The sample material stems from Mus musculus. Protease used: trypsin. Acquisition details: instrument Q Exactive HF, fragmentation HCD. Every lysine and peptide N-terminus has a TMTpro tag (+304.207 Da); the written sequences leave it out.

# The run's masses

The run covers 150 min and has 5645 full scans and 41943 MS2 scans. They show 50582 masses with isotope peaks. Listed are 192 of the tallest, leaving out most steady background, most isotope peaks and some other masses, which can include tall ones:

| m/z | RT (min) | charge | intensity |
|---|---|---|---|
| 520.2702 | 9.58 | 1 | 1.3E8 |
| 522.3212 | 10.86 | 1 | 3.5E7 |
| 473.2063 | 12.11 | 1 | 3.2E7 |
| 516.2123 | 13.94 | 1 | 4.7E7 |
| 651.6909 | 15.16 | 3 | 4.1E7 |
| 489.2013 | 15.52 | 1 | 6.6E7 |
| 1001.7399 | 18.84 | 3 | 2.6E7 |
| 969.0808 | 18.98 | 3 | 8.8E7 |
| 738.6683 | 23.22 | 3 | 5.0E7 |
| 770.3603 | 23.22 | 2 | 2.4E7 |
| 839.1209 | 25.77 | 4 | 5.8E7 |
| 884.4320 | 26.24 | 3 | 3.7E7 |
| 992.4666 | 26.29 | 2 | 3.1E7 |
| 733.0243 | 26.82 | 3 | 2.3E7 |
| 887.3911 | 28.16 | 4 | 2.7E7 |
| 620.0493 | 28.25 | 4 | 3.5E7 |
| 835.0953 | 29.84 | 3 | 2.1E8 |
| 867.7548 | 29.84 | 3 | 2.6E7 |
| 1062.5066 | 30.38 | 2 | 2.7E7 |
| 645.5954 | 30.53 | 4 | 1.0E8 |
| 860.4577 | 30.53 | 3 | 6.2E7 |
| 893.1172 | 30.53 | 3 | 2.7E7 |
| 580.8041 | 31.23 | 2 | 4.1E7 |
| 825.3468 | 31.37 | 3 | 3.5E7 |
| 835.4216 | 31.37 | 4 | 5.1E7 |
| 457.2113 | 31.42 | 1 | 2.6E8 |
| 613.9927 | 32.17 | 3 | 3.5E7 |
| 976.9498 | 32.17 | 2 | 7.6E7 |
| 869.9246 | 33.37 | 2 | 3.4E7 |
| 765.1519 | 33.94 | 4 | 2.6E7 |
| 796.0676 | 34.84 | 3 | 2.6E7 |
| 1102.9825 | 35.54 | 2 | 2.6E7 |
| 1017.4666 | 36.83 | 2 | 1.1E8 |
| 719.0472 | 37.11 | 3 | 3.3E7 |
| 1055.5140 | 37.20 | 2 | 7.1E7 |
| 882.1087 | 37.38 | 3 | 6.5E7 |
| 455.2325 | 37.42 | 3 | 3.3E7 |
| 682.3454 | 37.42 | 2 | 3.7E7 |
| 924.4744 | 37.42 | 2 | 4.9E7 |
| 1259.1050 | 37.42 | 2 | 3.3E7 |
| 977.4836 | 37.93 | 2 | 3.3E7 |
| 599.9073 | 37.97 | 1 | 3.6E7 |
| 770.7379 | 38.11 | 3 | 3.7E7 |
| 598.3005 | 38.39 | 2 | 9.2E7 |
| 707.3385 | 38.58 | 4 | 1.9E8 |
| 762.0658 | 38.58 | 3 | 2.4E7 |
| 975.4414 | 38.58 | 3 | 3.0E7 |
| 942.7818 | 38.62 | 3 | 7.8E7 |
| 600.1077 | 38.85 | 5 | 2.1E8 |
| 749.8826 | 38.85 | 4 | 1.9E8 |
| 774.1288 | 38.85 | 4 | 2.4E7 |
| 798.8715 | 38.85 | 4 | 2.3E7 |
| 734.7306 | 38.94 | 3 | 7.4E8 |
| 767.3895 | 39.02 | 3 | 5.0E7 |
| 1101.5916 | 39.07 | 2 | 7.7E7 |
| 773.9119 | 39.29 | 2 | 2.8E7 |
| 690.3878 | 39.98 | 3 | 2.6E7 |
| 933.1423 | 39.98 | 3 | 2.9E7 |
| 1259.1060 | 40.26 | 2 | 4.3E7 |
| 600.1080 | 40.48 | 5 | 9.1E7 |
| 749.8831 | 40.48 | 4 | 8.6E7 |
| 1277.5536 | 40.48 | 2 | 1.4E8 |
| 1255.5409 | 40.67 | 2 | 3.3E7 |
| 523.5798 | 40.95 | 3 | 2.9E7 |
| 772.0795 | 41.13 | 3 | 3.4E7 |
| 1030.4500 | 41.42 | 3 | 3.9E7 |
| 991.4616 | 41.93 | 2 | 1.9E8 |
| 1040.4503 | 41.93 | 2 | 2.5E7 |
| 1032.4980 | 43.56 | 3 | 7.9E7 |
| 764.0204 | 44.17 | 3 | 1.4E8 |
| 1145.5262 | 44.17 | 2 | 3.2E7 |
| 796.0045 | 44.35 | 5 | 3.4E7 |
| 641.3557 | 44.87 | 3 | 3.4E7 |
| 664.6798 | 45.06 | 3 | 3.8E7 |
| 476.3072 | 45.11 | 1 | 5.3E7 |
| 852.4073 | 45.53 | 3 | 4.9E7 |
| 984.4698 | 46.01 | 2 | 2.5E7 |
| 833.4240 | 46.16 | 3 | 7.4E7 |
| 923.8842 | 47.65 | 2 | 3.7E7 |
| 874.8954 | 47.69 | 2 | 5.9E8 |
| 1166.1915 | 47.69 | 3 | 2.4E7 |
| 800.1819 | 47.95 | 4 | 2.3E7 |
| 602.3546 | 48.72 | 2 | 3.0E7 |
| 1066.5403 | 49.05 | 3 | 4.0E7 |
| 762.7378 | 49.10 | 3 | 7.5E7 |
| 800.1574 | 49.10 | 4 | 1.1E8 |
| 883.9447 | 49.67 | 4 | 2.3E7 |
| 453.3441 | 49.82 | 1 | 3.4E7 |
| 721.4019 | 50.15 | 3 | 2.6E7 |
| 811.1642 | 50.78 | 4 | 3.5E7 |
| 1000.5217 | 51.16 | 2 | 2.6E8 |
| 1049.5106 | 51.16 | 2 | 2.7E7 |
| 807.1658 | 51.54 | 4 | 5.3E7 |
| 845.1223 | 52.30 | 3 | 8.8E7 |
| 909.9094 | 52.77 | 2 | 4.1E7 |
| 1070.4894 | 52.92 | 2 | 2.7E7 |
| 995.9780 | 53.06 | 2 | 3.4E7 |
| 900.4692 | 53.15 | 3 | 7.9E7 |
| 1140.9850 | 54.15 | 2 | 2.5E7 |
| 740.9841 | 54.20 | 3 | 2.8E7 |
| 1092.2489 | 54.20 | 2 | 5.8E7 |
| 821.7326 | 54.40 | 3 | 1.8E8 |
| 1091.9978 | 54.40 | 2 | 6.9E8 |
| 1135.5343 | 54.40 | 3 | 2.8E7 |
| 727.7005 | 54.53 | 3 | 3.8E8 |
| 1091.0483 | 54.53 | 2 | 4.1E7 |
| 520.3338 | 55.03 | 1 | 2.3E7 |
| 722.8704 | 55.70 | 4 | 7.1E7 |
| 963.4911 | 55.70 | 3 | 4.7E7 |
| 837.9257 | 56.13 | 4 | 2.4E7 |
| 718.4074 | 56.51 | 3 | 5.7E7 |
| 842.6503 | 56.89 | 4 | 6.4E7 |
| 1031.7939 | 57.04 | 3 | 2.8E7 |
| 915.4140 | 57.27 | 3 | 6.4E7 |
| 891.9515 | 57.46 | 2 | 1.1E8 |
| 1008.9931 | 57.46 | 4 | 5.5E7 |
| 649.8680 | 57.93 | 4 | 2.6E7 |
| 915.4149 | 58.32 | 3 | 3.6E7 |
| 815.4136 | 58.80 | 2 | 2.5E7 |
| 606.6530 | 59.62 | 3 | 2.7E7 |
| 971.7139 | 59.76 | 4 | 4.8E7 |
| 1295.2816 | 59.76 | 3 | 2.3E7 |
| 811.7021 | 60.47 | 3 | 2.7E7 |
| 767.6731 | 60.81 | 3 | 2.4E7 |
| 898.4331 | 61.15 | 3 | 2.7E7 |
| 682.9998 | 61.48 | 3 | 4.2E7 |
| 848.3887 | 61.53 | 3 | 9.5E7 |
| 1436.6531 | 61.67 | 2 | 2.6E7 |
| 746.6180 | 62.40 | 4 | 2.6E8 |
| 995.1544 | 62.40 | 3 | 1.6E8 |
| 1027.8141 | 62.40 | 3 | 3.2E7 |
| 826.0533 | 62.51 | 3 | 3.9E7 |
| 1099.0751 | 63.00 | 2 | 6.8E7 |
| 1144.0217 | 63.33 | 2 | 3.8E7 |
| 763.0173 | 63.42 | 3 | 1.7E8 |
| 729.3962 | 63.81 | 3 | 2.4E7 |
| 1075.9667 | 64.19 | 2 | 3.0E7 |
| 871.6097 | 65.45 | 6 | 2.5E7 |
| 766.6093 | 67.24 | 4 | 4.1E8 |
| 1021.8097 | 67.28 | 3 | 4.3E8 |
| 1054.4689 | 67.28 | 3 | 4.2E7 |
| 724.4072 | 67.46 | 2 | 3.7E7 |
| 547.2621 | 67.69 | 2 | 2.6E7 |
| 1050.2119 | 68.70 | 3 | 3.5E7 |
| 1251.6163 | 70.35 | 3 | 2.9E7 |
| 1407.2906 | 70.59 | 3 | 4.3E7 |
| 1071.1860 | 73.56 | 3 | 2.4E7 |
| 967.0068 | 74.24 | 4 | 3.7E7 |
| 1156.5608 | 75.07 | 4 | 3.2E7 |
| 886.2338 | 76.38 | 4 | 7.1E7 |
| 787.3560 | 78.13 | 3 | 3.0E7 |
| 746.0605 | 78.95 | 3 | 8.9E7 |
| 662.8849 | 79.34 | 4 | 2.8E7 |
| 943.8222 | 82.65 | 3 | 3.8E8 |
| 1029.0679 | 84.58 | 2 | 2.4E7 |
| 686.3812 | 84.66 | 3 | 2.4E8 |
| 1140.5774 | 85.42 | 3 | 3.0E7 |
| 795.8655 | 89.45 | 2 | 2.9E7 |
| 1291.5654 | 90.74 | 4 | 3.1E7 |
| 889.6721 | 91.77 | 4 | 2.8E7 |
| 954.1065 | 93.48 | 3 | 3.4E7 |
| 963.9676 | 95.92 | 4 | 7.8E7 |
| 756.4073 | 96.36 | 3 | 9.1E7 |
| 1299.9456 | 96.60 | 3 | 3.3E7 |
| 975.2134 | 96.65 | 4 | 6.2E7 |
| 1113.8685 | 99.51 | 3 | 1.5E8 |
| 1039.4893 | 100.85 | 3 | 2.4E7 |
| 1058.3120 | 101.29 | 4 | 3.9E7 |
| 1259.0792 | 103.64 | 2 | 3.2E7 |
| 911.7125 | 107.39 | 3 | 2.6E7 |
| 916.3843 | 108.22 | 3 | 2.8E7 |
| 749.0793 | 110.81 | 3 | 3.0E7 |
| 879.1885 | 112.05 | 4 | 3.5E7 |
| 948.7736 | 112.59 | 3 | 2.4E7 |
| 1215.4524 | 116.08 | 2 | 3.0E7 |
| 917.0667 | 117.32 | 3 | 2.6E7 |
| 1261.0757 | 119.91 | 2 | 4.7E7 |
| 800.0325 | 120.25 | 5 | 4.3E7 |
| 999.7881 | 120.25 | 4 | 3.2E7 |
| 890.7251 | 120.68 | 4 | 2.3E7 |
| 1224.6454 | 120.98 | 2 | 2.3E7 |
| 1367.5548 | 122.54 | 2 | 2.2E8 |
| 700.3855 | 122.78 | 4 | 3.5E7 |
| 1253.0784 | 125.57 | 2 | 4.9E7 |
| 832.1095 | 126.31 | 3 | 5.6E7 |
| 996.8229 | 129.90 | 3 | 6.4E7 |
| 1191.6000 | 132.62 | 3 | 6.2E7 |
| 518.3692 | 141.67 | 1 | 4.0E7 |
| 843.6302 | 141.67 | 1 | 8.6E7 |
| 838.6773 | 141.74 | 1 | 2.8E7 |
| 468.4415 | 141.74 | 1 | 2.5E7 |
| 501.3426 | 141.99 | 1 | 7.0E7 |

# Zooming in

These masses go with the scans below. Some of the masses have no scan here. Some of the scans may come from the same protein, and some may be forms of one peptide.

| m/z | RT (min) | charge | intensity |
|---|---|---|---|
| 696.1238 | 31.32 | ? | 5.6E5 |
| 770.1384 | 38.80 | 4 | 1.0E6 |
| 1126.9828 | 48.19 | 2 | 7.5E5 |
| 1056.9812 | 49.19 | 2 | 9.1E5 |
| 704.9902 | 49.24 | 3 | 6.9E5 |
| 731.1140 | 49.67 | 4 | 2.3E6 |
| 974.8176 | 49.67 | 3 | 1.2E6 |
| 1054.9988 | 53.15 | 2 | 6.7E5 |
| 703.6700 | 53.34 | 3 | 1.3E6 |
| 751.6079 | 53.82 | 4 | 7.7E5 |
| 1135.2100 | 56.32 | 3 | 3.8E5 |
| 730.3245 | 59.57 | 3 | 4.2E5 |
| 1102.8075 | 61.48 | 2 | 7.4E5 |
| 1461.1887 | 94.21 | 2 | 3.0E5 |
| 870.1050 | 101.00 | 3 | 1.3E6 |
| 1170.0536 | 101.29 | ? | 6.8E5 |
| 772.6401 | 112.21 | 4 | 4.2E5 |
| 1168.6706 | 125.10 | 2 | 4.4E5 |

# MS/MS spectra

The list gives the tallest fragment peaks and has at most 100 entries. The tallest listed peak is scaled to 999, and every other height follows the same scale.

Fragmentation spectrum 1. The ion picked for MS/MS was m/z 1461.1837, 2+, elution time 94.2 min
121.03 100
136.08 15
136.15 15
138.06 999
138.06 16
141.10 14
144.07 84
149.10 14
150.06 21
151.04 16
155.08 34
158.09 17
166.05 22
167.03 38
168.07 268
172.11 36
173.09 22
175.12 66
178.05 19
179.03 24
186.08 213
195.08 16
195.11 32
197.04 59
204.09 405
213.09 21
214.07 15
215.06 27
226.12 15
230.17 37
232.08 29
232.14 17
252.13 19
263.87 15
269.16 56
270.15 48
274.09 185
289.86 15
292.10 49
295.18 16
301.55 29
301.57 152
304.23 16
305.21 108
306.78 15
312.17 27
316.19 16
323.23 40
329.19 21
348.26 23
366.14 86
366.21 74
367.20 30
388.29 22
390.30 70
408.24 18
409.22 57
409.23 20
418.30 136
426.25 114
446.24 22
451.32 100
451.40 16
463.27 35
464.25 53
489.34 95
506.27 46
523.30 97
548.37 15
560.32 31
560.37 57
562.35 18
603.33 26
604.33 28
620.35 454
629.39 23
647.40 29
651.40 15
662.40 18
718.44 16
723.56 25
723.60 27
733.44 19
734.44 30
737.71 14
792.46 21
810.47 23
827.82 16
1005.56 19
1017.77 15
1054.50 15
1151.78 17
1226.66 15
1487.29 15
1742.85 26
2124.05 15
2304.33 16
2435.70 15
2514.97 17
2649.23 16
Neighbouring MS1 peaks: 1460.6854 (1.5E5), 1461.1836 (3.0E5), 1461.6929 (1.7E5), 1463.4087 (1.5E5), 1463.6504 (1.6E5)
Peptide call: LAASYS[Phospho]SDSEN[Deamidated]QGSYSGVIPPPPGR (tentative) / LAASYS[Phospho]SDSENQ[Deamidated]GSYSGVIPPPPGR (speculative)
Fragment annotation, taking the likeliest candidate: 136.08 = Imm-Y | 158.09 = y1-NH3 | 175.12 = y1 | 232.14 = y2 | 252.13 = internal PPG | 305.21 = cleaved tag | 312.17 = y3-NH3 | 329.19 = y3 | 390.30 = a1 | 408.24 = y4-H2O | 409.22 = y4-NH3 | 418.30 = b1 | 426.25 = y4 | 446.24 = internal PPPPG | 489.34 = b2 | 506.27 = y5-NH3 | 523.30 = y5 | 560.37 = b3 | 603.33 = y6-NH3 | 620.35 = y6 | 629.39 = b4-H2O | 647.40 = b4 | 733.44 = y7 | 792.46 = b5-H2O | 810.47 = b5 | 1226.66 = y12 | 1742.85 = y17

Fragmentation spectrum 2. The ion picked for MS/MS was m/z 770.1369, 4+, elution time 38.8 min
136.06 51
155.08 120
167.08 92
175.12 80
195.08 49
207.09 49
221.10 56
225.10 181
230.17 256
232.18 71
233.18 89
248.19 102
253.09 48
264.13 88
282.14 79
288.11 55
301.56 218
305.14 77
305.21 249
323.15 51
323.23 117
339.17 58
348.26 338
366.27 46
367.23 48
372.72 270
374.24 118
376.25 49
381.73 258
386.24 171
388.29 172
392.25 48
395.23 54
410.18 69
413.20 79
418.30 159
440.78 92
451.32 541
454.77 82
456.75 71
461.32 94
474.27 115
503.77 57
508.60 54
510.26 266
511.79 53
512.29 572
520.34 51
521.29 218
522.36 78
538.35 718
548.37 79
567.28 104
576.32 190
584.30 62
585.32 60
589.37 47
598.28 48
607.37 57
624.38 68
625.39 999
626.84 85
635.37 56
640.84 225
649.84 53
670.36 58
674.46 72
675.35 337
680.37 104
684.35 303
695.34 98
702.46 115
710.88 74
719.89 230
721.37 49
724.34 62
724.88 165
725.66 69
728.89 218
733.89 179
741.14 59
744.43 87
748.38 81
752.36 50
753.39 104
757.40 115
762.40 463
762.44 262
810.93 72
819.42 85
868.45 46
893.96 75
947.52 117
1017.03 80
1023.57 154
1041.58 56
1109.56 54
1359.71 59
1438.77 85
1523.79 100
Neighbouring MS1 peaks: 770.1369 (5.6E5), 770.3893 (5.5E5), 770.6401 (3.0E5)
Peptide call: RQLS[Phospho]HDQESVGPPSLDGQHSSK (firm)
Fragment annotation: 155.08 = internal GP | 207.09 = internal HS-H2O | 225.10 = internal HS | 253.09 = internal HD | 264.13 = internal PPS-H2O | 282.14 = internal PPS | 305.21 = cleaved tag | 323.15 = internal GQH | 339.17 = internal GPPS | 372.72 = y4-H2O(2+) | 381.73 = y4(2+) | 386.24 = b4-H3PO4(2+) | 395.23 = internal PPSL | 410.18 = internal GQHS | 413.20 = internal PSLD | 451.32 = y1 | 454.77 = b5-H3PO4(2+) | 461.32 = b1 | 474.27 = y6(2+) | 510.26 = internal PPSLD | 512.29 = b6-H3PO4(2+) | 520.34 = y2-H2O | 538.35 = y2 | 567.28 = internal PPSLDG | 576.32 = b7-H3PO4(2+) | 589.37 = b2 | 598.28 = internal PSLDGQ | 607.37 = y3-H2O | 625.39 = y3 | 640.84 = b8-H3PO4(2+) | 674.46 = a3 | 680.37 = y10(2+) | 684.35 = b9-H3PO4(2+) | 702.46 = b3 | 719.89 = y11-H2O(2+) | 724.34 = b9-H2O(2+) | 728.89 = y11(2+) | 733.89 = b10-H3PO4(2+) | 744.43 = y4-H2O | 757.40 = y12(2+) | 762.40 = b11-H3PO4(2+) | 762.44 = y4 | 810.93 = b12-H3PO4(2+) | 947.52 = y6 | 1017.03 = b16-H3PO4(2+) | 1023.57 = b6-H3PO4 | 1109.56 = b18-H3PO4(2+) | 1359.71 = y10 | 1438.77 = y11-H2O | 1523.79 = b11-H3PO4

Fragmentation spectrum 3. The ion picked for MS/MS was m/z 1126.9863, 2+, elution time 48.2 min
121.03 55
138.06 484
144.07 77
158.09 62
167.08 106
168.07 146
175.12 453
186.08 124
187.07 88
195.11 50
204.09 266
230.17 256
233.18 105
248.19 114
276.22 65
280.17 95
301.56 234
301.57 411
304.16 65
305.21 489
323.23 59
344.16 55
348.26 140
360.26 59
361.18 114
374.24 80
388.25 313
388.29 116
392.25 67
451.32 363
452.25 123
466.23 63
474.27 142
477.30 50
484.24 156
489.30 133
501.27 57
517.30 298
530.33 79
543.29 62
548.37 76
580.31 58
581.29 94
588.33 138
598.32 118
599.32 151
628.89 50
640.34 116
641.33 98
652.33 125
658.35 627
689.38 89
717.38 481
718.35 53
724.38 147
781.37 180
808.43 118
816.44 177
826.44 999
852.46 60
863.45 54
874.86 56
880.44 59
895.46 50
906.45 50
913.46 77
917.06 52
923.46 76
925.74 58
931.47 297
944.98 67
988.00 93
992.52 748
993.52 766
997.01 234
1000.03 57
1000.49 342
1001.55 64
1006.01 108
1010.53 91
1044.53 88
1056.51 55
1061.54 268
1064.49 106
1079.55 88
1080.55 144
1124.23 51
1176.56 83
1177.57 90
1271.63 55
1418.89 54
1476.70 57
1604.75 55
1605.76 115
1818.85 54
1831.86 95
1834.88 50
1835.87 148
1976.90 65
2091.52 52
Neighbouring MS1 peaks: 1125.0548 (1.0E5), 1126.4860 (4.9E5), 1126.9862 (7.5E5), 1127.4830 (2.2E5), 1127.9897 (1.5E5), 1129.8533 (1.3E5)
Peptide call: M[Oxidation]EAEVDS[Phospho]PS[Phospho]PAPSLGER as its M+1 isotope (firm)
Fragment annotation: 158.09 = y1-NH3 | 175.12 = y1 | 304.16 = y2 | 305.21 = cleaved tag | 344.16 = y3-NH3 | 361.18 = y3 | 452.25 = b1 | 474.27 = y4 | 484.24 = internal PSLGE | 517.30 = b2-CH4SO | 543.29 = y5-H2O | 581.29 = b2 | 588.33 = b3-CH4SO | 640.34 = y6-H2O | 641.33 = y6-NH3 | 652.33 = b3 | 658.35 = y6 | 717.38 = b4-CH4SO | 781.37 = b4 | 808.43 = y8-H2O | 816.44 = b5-CH4SO | 826.44 = y8 | 880.44 = b5 | 895.46 = y9-H3PO4 | 931.47 = b6-CH4SO | 992.52 = y10-H3PO4 | 993.52 = y10-H3PO4 13C | 1064.49 = b7-H3PO4

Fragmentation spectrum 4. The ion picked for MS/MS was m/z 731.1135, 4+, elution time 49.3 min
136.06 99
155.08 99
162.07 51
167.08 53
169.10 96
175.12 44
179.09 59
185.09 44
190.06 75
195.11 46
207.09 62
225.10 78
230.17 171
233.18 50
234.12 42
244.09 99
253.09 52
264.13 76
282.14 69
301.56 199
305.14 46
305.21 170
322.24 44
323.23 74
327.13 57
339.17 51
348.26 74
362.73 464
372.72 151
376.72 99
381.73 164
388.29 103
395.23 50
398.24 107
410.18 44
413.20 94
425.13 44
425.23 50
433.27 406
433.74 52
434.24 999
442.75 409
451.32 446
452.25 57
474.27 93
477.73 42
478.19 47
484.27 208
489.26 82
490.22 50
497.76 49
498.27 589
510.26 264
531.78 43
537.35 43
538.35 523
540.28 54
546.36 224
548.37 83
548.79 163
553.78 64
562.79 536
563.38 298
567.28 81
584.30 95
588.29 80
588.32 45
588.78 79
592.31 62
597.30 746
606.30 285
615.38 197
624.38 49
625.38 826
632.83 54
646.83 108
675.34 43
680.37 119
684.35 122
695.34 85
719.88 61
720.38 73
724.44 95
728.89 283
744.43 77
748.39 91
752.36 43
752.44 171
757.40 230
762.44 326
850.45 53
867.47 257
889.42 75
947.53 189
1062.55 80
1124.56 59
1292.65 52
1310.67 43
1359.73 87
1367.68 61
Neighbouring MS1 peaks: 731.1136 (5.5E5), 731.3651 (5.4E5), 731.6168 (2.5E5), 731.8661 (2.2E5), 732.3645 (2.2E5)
Relative to scan 2, this peptide measures about 156.09 Da lighter. The peaks in common include that scan's y4, y4(2+), y6, y6(2+), y10, y10(2+), y11(2+) and y12(2+). Moved by the same mass: scan 2's b2 to 433.27 (b1 here), b3 to 546.36 (b2 here).
Peptide call: QLS[Phospho]HDQESVGPPSLDGQHSSK (firm)
Fragment annotation: 155.08 = internal GP | 167.08 = internal PS-H2O | 185.09 = internal PS | 195.11 = internal PP | 207.09 = internal HS-H2O | 225.10 = internal HS | 244.09 = internal DQ | 253.09 = internal HD | 264.13 = internal PPS-H2O | 282.14 = internal PPS | 305.21 = cleaved tag | 339.17 = internal GPPS | 372.72 = y4-H2O(2+) | 376.72 = b4-H3PO4(2+) | 381.73 = y4(2+) | 395.23 = internal PPSL | 410.18 = internal GQHS | 413.20 = internal PSLD | 433.27 = b1 | 434.24 = b5-H3PO4(2+) | 451.32 = y1 | 474.27 = y6(2+) | 498.27 = b6-H3PO4(2+) | 510.26 = internal PPSLD | 531.78 = y7(2+) | 538.35 = y2 | 546.36 = b2 | 562.79 = b7-H3PO4(2+) | 567.28 = internal PPSLDG | 588.32 = y8(2+) | 606.30 = b8-H3PO4(2+) | 615.38 = b3-H3PO4 | 625.38 = y3 | 680.37 = y10(2+) | 684.35 = b10-H3PO4(2+) | 719.88 = y11-H2O(2+) | 720.38 = y11-NH3(2+) | 728.89 = y11(2+) | 744.43 = y4-H2O | 748.39 = y12-H2O(2+) | 752.44 = b4-H3PO4 | 757.40 = y12(2+) | 762.44 = y4 | 850.45 = y14(2+) | 867.47 = b5-H3PO4 | 947.53 = y6 | 1062.55 = y7 | 1124.56 = b7-H3PO4 | 1310.67 = b9-H3PO4 | 1359.73 = y10 | 1367.68 = b10-H3PO4

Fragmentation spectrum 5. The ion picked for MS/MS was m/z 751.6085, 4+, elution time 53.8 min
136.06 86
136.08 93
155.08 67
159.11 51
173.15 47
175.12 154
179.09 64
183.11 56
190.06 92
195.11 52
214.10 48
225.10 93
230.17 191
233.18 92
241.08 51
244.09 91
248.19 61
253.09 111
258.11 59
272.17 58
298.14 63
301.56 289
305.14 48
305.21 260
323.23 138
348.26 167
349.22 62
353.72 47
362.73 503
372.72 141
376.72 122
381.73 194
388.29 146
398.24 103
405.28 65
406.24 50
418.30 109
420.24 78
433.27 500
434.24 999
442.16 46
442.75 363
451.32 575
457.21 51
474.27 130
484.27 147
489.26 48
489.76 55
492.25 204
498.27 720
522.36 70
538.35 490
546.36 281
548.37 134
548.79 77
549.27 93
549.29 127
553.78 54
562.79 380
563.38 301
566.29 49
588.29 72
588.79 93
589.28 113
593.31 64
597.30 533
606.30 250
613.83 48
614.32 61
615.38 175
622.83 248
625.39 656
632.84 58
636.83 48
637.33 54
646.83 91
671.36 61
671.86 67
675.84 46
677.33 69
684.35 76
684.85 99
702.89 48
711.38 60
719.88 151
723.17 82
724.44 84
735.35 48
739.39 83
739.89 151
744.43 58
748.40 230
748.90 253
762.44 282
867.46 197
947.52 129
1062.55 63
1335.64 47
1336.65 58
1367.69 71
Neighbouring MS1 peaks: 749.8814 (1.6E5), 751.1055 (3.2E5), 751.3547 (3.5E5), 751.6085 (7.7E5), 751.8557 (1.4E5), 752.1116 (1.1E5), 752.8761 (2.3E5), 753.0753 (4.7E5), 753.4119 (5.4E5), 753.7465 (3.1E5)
Peptide call: QLS[Phospho]HDQESVGPPS[Phospho]LDGQHSSK as its M+2 isotope (firm)
Fragment annotation: 155.08 = internal GP | 195.11 = internal PP | 225.10 = internal HS | 244.09 = internal DQ | 253.09 = internal HD | 258.11 = internal QE | 305.21 = cleaved tag | 372.72 = y4-H2O(2+) | 376.72 = b4-H3PO4(2+) | 381.73 = y4(2+) | 405.28 = a1 | 433.27 = b1 | 434.24 = b5-H3PO4(2+) | 451.32 = y1 | 474.27 = y6(2+) | 498.27 = b6-H3PO4(2+) | 538.35 = y2 | 546.36 = b2 | 562.79 = b7-H3PO4(2+) | 606.30 = b8-H3PO4(2+) | 615.38 = b3-H3PO4 | 622.83 = y9-H3PO4(2+) | 625.39 = y3 | 671.36 = y10-H3PO4(2+) | 671.86 = y10-H3PO4(2+) 13C | 684.35 = b10-H3PO4(2+) | 684.85 = b10-H3PO4(2+) 13C | 719.88 = y11-H3PO4(2+) | 744.43 = y4-H2O | 748.40 = y12-H3PO4(2+) | 748.90 = y12-H3PO4(2+) 13C | 762.44 = y4 | 867.46 = b5-H3PO4 | 947.52 = y6 | 1062.55 = y7 | 1367.69 = b10-H3PO4

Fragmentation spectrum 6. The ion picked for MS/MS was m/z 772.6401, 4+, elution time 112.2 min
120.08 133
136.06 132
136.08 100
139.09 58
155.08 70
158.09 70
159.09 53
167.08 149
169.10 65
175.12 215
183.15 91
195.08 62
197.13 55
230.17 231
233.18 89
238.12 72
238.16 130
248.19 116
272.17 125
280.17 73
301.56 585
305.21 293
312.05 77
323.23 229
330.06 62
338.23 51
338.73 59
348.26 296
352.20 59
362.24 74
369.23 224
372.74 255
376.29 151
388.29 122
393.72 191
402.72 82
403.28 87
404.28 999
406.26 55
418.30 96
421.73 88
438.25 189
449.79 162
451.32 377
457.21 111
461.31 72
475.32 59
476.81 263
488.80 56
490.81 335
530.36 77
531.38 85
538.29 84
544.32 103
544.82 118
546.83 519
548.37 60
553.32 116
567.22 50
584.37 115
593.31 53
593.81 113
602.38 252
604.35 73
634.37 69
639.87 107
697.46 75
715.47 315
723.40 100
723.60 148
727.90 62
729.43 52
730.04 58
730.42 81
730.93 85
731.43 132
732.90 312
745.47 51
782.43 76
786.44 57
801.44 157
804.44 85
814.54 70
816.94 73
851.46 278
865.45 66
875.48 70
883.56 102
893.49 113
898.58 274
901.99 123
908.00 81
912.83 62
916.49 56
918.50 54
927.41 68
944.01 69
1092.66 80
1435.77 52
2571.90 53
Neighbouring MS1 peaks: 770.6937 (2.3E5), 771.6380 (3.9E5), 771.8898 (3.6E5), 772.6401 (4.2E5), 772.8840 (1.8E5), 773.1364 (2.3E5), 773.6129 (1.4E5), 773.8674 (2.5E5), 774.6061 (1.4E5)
Peptide call: VPTLVS[Phospho]PLS[Phospho]S[Phospho]VGEANGHPKPPR (good)
Fragment annotation: 158.09 = y1-NH3 | 175.12 = y1 | 272.17 = y2 | 305.21 = cleaved tag | 352.20 = y3-NH3 | 369.23 = y3 | 376.29 = a1 | 404.28 = b1 | 449.79 = y5(2+) | 546.83 = y7(2+) | 584.37 = b3-H2O | 602.38 = b3 | 697.46 = b4-H2O | 715.47 = b4 | 723.40 = y11-H2O(2+) | 814.54 = b5 | 883.56 = b6-H3PO4 | 898.58 = y5 | 1092.66 = y7

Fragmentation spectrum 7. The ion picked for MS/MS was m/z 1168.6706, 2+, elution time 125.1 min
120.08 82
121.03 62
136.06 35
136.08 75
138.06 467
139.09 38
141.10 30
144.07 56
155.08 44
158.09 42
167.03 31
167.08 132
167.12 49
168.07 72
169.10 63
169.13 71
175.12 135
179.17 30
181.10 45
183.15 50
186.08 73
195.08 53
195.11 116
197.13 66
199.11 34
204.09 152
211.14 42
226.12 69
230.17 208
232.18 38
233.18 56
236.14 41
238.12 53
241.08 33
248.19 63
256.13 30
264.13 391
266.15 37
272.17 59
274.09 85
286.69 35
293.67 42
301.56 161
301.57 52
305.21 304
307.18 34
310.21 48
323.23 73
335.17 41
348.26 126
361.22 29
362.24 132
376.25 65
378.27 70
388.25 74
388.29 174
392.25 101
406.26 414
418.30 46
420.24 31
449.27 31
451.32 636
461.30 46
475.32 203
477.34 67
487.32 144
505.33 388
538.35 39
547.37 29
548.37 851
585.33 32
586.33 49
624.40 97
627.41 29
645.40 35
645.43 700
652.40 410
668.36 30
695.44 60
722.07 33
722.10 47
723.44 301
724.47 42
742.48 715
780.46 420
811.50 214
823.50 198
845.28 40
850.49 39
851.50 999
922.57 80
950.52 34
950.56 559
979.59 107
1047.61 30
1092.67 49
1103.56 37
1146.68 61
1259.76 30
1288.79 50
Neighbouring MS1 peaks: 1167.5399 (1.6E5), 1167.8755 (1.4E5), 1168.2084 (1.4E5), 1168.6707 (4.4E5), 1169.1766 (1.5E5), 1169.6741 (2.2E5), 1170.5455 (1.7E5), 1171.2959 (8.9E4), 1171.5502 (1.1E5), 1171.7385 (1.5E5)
Peptide call: TVFAGAVPVLPAS[Phospho]PPPK (firm)
Fragment annotation: 120.08 = Imm-F | 141.10 = internal PA-CO | 167.12 = internal PP-CO | 169.10 = internal PA | 169.13 = internal VP-CO | 183.15 = internal LP-CO | 195.11 = internal PP | 197.13 = internal VP | 211.14 = internal LP | 305.21 = cleaved tag | 310.21 = internal PVL | 378.27 = a1 | 406.26 = b1 | 451.32 = y1 | 477.34 = a2 | 487.32 = b2-H2O | 505.33 = b2 | 548.37 = y2 | 624.40 = a3 | 627.41 = y3-H2O | 645.43 = y3 | 652.40 = b3 | 695.44 = a4 | 723.44 = b4 | 724.47 = y4-H2O | 742.48 = y4 | 780.46 = b5 | 811.50 = y5-H3PO4 | 823.50 = a6 | 851.50 = b6 | 922.57 = a7 | 950.56 = b7 | 979.59 = y7-H3PO4 | 1047.61 = b8 | 1092.67 = y8-H3PO4 | 1146.68 = b9 | 1259.76 = b10 | 1288.79 = y10-H3PO4

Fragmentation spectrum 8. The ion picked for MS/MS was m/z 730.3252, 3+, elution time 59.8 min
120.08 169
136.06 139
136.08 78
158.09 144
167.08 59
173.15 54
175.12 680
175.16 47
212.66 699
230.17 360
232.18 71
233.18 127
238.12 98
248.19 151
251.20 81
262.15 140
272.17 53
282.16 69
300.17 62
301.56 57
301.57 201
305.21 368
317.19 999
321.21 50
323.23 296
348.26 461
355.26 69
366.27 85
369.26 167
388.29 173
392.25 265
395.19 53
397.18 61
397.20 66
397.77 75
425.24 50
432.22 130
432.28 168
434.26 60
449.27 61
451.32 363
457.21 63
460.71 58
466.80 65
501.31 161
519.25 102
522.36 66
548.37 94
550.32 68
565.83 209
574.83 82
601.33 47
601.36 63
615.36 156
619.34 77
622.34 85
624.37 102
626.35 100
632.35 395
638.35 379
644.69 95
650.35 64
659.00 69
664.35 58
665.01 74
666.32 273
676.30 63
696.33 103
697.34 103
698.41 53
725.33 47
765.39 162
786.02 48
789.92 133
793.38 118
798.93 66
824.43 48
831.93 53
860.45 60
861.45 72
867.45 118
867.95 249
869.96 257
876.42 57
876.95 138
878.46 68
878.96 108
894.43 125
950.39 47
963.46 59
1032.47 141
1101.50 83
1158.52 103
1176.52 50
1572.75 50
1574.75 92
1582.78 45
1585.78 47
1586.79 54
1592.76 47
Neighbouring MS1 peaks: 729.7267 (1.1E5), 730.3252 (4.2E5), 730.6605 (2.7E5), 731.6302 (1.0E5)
Peptide call: KGS[Phospho]S[Phospho]S[Phospho]EVFSDAAR (firm)
Fragment annotation: 120.08 = Imm-F | 158.09 = y1-NH3 | 175.12 = y1 | 300.17 = y3-NH3 | 305.21 = cleaved tag | 317.19 = y3 | 369.26 = b1(2+) | 397.77 = b2(2+) | 432.22 = y4 | 432.28 = b3-H3PO4(2+) | 519.25 = y5 | 666.32 = y6 | 765.39 = y7 | 876.42 = y8-H2O | 894.43 = y8 | 963.46 = y9-H3PO4

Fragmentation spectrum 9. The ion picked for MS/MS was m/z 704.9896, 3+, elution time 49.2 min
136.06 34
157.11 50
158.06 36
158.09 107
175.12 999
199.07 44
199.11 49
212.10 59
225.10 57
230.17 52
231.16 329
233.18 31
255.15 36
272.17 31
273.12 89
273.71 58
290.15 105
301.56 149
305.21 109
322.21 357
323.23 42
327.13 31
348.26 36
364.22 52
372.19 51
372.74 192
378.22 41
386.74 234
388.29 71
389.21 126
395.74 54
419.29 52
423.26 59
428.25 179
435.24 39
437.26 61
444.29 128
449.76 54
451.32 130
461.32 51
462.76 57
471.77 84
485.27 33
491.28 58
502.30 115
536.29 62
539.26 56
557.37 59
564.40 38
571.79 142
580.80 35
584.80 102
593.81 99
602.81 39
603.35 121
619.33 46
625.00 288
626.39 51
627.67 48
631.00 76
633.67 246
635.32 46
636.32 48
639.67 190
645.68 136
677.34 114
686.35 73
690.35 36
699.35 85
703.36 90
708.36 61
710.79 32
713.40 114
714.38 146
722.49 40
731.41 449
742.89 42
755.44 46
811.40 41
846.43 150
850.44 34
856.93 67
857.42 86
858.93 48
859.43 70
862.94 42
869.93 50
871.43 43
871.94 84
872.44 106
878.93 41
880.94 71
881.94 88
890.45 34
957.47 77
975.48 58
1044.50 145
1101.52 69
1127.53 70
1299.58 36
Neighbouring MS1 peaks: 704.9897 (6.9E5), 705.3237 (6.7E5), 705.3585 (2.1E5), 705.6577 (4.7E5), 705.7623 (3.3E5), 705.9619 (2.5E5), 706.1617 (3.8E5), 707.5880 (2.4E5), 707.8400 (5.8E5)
Peptide call: RIS[Phospho]ETS[Phospho]EDQTLVDR (firm)
Fragment annotation: 157.11 = y1-H2O | 158.09 = y1-NH3 | 175.12 = y1 | 231.16 = b1(2+) | 273.12 = y2-NH3 | 290.15 = y2 | 305.21 = cleaved tag | 322.21 = b3-H3PO4(2+) | 372.19 = y3-NH3 | 386.74 = b4-H3PO4(2+) | 389.21 = y3 | 437.26 = b5-H3PO4(2+) | 461.32 = b1 | 485.27 = y4-NH3 | 502.30 = y4 | 557.37 = b2-NH3 | 603.35 = y5 | 714.38 = y6-NH3 | 731.41 = y6 | 846.43 = y7 | 957.47 = y8-H2O | 975.48 = y8 | 1044.50 = y9-H3PO4

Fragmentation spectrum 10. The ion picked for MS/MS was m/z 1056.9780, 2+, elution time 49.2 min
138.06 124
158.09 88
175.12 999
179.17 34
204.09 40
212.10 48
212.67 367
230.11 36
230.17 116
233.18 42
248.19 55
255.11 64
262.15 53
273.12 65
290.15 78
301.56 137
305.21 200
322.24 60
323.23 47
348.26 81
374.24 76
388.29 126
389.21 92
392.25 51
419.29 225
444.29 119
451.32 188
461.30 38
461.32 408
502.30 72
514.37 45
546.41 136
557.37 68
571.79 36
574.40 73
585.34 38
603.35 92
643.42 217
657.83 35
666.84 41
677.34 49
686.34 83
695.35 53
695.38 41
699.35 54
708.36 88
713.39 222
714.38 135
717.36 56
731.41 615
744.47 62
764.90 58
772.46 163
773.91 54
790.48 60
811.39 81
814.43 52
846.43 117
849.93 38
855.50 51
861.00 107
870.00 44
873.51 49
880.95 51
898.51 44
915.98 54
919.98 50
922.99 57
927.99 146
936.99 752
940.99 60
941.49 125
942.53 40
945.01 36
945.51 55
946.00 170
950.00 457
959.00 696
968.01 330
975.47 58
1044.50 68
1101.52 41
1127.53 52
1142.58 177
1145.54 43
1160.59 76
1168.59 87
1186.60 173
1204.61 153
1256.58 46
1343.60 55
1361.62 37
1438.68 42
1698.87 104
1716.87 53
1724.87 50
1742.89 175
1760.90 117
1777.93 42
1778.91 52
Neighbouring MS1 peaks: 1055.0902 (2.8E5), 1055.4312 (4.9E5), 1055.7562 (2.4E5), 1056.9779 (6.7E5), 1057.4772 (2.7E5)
The same neutral mass as scan 9, at another charge and at about the same time. Shared peaks include that scan's y1, y2, y3, y4, y5, y6, y7 and y8.
Peptide call: RIS[Phospho]ETS[Phospho]EDQTLVDR (good) / RISET[Phospho]S[Phospho]EDQTLVDR (speculative)
The site of the modification is ambiguous.
Fragment annotation, taking the likeliest candidate: 158.09 = y1-NH3 | 175.12 = y1 | 273.12 = y2-NH3 | 290.15 = y2 | 305.21 = cleaved tag | 389.21 = y3 | 461.32 = b1 | 502.30 = y4 | 546.41 = a2 | 557.37 = b2-NH3 | 574.40 = b2 | 585.34 = y5-H2O | 603.35 = y5 | 643.42 = b3-H3PO4 | 714.38 = y6-NH3 | 731.41 = y6 | 772.46 = b4-H3PO4 | 846.43 = y7 | 873.51 = b5-H3PO4 | 975.47 = y8 | 1044.50 = y9-H3PO4 | 1145.54 = y10-H3PO4

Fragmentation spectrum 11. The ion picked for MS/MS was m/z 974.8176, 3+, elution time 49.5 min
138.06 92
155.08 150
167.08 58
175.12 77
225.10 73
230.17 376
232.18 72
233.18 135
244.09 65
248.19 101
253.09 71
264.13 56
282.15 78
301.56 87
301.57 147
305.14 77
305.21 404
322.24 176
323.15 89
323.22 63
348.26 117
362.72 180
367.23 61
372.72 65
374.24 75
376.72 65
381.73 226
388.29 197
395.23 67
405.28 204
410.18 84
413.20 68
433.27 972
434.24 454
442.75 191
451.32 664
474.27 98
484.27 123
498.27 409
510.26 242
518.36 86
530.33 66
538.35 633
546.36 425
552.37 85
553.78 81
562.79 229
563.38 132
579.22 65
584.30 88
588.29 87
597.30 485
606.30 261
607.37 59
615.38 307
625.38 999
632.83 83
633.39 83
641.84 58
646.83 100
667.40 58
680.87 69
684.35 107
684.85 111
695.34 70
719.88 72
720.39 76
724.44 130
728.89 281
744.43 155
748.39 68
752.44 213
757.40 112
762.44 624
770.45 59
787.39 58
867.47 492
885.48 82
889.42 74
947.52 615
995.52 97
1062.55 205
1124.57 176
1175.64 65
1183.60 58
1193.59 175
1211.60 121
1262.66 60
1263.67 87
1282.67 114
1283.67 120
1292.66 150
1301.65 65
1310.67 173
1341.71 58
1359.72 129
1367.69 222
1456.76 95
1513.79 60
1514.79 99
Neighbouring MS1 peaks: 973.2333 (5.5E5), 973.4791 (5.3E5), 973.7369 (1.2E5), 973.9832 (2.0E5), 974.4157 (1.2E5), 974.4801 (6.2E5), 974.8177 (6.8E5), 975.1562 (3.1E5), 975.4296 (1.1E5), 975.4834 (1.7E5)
Peptide call: QLS[Phospho]HDQESVGPPSLDGQHSSK as its M+1 isotope (good)
Fragment annotation: 155.08 = internal GP | 225.10 = internal HS | 244.09 = internal DQ | 253.09 = internal HD | 264.13 = internal PPS-H2O | 282.15 = internal PPS | 305.21 = cleaved tag | 323.15 = internal GQH | 372.72 = y4-H2O(2+) | 376.72 = b4-H3PO4(2+) | 381.73 = y4(2+) | 395.23 = internal PPSL | 405.28 = a1 | 410.18 = internal GQHS | 413.20 = internal PSLD | 433.27 = b1 | 434.24 = b5-H3PO4(2+) | 451.32 = y1 | 474.27 = y6(2+) | 498.27 = b6-H3PO4(2+) | 510.26 = internal PPSLD | 518.36 = a2 | 538.35 = y2 | 546.36 = b2 | 562.79 = b7-H3PO4(2+) | 606.30 = b8-H3PO4(2+) | 607.37 = y3-H2O | 615.38 = b3-H3PO4 | 625.38 = y3 | 684.35 = b10-H3PO4(2+) | 684.85 = b10-H3PO4(2+) 13C | 719.88 = y11-H2O(2+) | 720.39 = y11-H2O(2+) 13C | 728.89 = y11(2+) | 744.43 = y4-H2O | 748.39 = y12-H2O(2+) | 752.44 = b4-H3PO4 | 757.40 = y12(2+) | 762.44 = y4 | 867.47 = b5-H3PO4 | 947.52 = y6 | 995.52 = b6-H3PO4 | 1062.55 = y7 | 1124.57 = b7-H3PO4 | 1175.64 = y8 | 1211.60 = b8-H3PO4 | 1262.66 = y9 | 1263.67 = y9 13C | 1310.67 = b9-H3PO4 | 1341.71 = y10-H2O | 1359.72 = y10 | 1367.69 = b10-H3PO4 | 1456.76 = y11 | 1513.79 = y12 | 1514.79 = y12 13C

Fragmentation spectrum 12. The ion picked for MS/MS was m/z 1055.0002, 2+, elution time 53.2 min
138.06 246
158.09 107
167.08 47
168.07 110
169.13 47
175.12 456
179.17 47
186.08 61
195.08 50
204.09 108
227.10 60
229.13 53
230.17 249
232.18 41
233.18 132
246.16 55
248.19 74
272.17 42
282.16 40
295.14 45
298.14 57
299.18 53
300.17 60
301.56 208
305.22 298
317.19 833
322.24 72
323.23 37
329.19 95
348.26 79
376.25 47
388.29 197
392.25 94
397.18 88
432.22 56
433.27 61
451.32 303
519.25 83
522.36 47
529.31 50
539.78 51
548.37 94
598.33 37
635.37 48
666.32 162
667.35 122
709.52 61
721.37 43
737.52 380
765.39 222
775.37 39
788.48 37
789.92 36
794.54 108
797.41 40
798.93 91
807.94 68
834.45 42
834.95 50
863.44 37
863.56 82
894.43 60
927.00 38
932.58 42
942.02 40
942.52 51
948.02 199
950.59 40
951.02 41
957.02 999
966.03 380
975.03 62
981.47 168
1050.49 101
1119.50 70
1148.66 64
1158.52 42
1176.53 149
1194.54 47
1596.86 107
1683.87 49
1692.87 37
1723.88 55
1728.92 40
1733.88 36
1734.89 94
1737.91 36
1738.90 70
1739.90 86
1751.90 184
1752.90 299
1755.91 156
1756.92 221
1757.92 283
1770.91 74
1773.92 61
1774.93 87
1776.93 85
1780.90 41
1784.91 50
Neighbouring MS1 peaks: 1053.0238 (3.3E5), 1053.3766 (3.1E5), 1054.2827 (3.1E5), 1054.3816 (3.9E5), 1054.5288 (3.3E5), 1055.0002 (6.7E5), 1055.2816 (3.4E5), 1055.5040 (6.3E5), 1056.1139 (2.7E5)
Relative to scan 8, the neutral mass is about 79.97 Da lighter. Shared peaks include that scan's y1, y3, y4, y5, y6, y7 and y8.
Peptide call: KGS[Phospho]S[Phospho]SEVFSDAAR (good) / KGS[Phospho]SS[Phospho]EVFSDAAR (speculative)
The site of the modification is ambiguous.
Fragment annotation, taking the likeliest candidate: 158.09 = y1-NH3 | 175.12 = y1 | 229.13 = y2-NH3 | 246.16 = y2 | 299.18 = y3-H2O | 300.17 = y3-NH3 | 305.22 = cleaved tag | 317.19 = y3 | 432.22 = y4 | 519.25 = y5 | 666.32 = y6 | 709.52 = a1 | 737.52 = b1 | 765.39 = y7 | 794.54 = b2 | 863.56 = b3-H3PO4 | 894.43 = y8 | 981.47 = y9 | 1050.49 = y10-H3PO4

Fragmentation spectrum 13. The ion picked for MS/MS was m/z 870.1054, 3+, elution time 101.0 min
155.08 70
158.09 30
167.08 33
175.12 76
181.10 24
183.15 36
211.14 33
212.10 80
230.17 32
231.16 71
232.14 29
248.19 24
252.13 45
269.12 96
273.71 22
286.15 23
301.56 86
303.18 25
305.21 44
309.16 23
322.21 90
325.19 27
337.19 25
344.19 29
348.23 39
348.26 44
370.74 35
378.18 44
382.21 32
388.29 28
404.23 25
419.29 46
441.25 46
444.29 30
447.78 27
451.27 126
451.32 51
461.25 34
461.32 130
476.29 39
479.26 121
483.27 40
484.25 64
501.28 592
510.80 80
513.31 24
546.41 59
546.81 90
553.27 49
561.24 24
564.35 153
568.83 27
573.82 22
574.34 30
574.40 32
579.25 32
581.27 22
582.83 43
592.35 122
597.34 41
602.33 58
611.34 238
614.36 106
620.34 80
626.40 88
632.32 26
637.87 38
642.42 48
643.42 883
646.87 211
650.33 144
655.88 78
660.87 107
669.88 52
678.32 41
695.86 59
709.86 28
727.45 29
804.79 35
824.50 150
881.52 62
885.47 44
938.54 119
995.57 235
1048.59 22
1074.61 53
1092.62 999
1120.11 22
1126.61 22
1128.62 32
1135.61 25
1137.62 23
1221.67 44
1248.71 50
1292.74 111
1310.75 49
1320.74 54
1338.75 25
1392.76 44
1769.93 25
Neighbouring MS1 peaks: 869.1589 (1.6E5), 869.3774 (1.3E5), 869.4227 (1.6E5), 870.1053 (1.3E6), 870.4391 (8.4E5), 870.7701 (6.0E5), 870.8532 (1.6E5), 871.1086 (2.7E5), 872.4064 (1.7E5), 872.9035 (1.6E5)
Peptide call: RLS[Phospho]PPGGS[Phospho]GSGVPGGGPLLPTAGR (fair) / RLS[Phospho]PPGGSGS[Phospho]GVPGGGPLLPTAGR (speculative)
The site of the modification is ambiguous.
Fragment annotation, taking the likeliest candidate: 155.08 = internal PG | 158.09 = y1-NH3 | 175.12 = y1 | 183.15 = internal PL-CO | 211.14 = internal PL | 212.10 = internal PGG | 231.16 = b1(2+) | 232.14 = y2 | 252.13 = internal PPG | 269.12 = internal PGGG | 286.15 = y3-NH3 | 303.18 = y3 | 305.21 = cleaved tag | 309.16 = internal PPGG | 322.21 = b3-H3PO4(2+) | 325.19 = internal GGPL | 370.74 = b4-H3PO4(2+) | 404.23 = y4 | 447.78 = b6-H3PO4(2+) | 461.32 = b1 | 476.29 = b7-H3PO4(2+) | 479.26 = internal PGGGPL | 483.27 = y5-H2O | 484.25 = y5-NH3 | 501.28 = y5 | 546.41 = a2 | 546.81 = y12(2+) | 574.40 = b2 | 597.34 = y6-NH3 | 614.36 = y6 | 643.42 = b3-H3PO4 | 709.86 = b12-H3PO4(2+) | 727.45 = y7 | 824.50 = y8 | 881.52 = y9 | 885.47 = y21-H3PO4(2+) | 938.54 = y10 | 995.57 = y11 | 1074.61 = y12-H2O | 1092.62 = y12 | 1248.71 = y14 | 1392.76 = y16 | 1769.93 = y21-H3PO4

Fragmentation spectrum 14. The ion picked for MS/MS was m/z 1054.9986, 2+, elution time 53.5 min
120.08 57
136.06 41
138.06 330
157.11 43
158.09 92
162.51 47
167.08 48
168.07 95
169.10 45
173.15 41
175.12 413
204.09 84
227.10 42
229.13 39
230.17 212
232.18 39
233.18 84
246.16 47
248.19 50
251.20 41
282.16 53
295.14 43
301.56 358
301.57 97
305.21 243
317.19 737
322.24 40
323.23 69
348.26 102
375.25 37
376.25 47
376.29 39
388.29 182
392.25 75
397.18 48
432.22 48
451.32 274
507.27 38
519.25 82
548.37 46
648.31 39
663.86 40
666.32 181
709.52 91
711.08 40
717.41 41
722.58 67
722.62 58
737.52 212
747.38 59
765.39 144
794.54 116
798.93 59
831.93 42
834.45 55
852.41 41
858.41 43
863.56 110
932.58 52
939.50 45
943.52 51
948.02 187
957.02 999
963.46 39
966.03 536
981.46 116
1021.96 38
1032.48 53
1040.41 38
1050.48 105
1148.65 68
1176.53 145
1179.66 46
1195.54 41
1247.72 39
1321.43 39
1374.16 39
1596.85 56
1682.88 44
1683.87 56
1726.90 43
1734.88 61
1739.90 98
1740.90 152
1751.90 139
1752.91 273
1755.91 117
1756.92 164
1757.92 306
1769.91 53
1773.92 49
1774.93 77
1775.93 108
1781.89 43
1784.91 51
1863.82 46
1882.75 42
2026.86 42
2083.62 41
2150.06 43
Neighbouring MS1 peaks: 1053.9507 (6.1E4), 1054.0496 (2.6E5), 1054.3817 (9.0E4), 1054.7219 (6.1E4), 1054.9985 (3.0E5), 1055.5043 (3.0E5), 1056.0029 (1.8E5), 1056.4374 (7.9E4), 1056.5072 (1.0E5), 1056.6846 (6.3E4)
The same precursor as scan 12 and at about the same time. Recurring here: that scan's y1, y2, y3, y4, y5, y6, y7 and y9.
Peptide call: KGS[Phospho]S[Phospho]SEVFSDAAR (good) / KGS[Phospho]SS[Phospho]EVFSDAAR (speculative)
The site of the modification is ambiguous.
Fragment annotation, taking the likeliest candidate: 120.08 = Imm-F | 157.11 = y1-H2O | 158.09 = y1-NH3 | 175.12 = y1 | 229.13 = y2-NH3 | 246.16 = y2 | 305.21 = cleaved tag | 317.19 = y3 | 432.22 = y4 | 519.25 = y5 | 648.31 = y6-H2O | 666.32 = y6 | 709.52 = a1 | 737.52 = b1 | 747.38 = y7-H2O | 765.39 = y7 | 794.54 = b2 | 863.56 = b3-H3PO4 | 943.52 = b3-H2O | 963.46 = y9-H2O | 981.46 = y9 | 1050.48 = y10-H3PO4

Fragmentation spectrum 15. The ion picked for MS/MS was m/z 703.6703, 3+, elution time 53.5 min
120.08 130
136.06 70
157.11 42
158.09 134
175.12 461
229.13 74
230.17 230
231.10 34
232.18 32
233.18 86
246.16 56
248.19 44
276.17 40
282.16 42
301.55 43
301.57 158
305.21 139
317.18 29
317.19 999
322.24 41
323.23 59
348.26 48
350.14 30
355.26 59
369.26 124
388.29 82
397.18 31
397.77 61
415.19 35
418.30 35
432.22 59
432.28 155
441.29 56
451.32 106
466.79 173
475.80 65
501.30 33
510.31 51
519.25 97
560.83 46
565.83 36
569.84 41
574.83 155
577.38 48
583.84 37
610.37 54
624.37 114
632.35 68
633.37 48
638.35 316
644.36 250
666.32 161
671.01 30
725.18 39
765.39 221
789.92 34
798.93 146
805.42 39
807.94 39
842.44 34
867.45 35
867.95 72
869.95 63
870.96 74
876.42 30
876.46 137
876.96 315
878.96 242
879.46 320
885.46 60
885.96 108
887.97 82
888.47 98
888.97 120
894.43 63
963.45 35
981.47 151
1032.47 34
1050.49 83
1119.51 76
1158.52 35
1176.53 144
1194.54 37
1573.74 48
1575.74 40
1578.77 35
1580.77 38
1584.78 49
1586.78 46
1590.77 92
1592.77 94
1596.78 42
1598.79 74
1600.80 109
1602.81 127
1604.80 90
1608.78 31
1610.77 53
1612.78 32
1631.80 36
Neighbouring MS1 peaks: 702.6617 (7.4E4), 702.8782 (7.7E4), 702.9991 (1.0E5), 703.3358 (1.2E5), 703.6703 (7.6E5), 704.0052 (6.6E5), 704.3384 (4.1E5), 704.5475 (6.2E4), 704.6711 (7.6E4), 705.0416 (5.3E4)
Same neutral mass as scan 12, at another charge and at about the same time. A modification may sit on another residue here, which would move the fragments between the two sites. Shared peaks include that scan's y1, y2, y3, y4, y5, y6, y7 and y8.
Peptide call: KGS[Phospho]SS[Phospho]EVFSDAAR (tentative) / KGS[Phospho]S[Phospho]SEVFSDAAR (speculative)
The site of the modification is ambiguous.
Fragment annotation, taking the likeliest candidate: 120.08 = Imm-F | 157.11 = y1-H2O | 158.09 = y1-NH3 | 175.12 = y1 | 229.13 = y2-NH3 | 246.16 = y2 | 305.21 = cleaved tag | 317.19 = y3 | 350.14 = internal FSD | 369.26 = b1(2+) | 397.77 = b2(2+) | 415.19 = y4-NH3 | 432.22 = y4 | 432.28 = b3-H3PO4(2+) | 475.80 = b4-H3PO4(2+) | 519.25 = y5 | 666.32 = y6 | 671.01 = precursor-H3PO4(3+) | 765.39 = y7 | 876.42 = y8-H2O | 894.43 = y8 | 963.45 = y9-H3PO4 | 1050.49 = y10-H3PO4

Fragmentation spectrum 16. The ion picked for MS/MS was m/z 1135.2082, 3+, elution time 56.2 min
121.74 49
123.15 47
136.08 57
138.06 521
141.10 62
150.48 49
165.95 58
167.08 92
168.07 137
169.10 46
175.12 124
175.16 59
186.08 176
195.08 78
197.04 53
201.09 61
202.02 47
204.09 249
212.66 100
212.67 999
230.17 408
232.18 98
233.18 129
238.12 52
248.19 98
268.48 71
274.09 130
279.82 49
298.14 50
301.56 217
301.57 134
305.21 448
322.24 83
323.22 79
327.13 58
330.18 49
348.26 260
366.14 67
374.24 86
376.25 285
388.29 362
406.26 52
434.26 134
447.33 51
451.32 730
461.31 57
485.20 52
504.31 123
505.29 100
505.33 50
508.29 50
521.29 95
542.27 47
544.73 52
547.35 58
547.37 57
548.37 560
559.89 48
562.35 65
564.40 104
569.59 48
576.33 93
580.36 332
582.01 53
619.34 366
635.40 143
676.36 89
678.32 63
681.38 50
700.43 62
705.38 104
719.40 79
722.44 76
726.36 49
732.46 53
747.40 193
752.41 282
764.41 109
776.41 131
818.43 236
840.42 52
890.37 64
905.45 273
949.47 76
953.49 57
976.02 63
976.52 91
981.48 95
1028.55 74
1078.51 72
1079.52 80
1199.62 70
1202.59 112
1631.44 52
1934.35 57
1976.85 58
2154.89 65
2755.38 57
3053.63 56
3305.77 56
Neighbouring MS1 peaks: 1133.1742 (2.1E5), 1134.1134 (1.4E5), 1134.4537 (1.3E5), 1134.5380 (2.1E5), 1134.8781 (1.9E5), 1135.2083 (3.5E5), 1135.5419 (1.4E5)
Peptide call: AQDGAAMEM[Oxidation]QPLKS[Phospho]EEGGDGDEK as its M+2 isotope (good)
Fragment annotation: 305.21 = cleaved tag | 348.26 = a1 | 376.25 = b1 | 451.32 = y1 | 504.31 = b2 | 562.35 = y2-H2O | 580.36 = y2 | 619.34 = b3 | 676.36 = b4 | 719.40 = a5 | 747.40 = b5 | 752.41 = y4 | 818.43 = b6 | 949.47 = b7 | 976.02 = y13-H3PO4(2+) | 976.52 = y13-H3PO4(2+) 13C | 981.48 = y7 | 1078.51 = b8 | 1079.52 = b8 13C

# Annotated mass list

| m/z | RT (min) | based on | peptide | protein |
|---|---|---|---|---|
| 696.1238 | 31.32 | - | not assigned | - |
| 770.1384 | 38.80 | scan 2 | RQLS[Phospho]HDQESVGPPSLDGQHSSK | Arhgap21 |
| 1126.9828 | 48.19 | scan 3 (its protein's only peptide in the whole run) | M[Oxidation]EAEVDS[Phospho]PS[Phospho]PAPSLGER as its M+1 isotope | Chd3 (rests on one peptide) |
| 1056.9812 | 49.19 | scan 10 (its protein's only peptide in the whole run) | RIS[Phospho]ETS[Phospho]EDQTLVDR (site uncertain) | Hrh1 (rests on one peptide) |
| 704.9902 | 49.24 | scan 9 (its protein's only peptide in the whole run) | RIS[Phospho]ETS[Phospho]EDQTLVDR | Hrh1 (rests on one peptide) |
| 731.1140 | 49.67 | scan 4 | QLS[Phospho]HDQESVGPPSLDGQHSSK | Arhgap21 |
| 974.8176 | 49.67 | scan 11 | QLS[Phospho]HDQESVGPPSLDGQHSSK as its M+1 isotope | Arhgap21 |
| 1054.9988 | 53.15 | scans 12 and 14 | KGS[Phospho]S[Phospho]SEVFSDAAR (site uncertain) | Arhgap21 |
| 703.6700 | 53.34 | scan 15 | KGS[Phospho]SS[Phospho]EVFSDAAR (site uncertain) | Arhgap21 |
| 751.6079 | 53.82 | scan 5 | QLS[Phospho]HDQESVGPPS[Phospho]LDGQHSSK as its M+2 isotope | Arhgap21 |
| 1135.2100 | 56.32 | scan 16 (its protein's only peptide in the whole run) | AQDGAAMEM[Oxidation]QPLKS[Phospho]EEGGDGDEK as its M+2 isotope | Atp2b1 (rests on one peptide) |
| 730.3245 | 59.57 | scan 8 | KGS[Phospho]S[Phospho]S[Phospho]EVFSDAAR | Arhgap21 |
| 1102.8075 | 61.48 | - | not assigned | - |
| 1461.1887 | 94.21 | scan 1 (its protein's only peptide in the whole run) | LAASYS[Phospho]SDSEN[Deamidated]QGSYSGVIPPPPGR (uncertain) | Reps1, if the peptide is right (rests on one peptide) |
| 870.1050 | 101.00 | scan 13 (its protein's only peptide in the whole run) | RLS[Phospho]PPGGS[Phospho]GSGVPGGGPLLPTAGR (site uncertain) | Nlgn2 (rests on one peptide) |
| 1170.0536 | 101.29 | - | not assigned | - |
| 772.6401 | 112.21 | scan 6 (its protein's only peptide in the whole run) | VPTLVS[Phospho]PLS[Phospho]S[Phospho]VGEANGHPKPPR | Adra2b (rests on one peptide) |
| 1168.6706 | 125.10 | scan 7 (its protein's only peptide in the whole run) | TVFAGAVPVLPAS[Phospho]PPPK | Eps15l1 (rests on one peptide) |

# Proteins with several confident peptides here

- Scans 2, 4, 5, 8, 11, 12, 14 and 15: 3 peptides of Rho GTPase-activating protein 21 (Arhgap21, Q6DFV3). These scans cover residues 848-869 and 916-928 of its 1945 residues.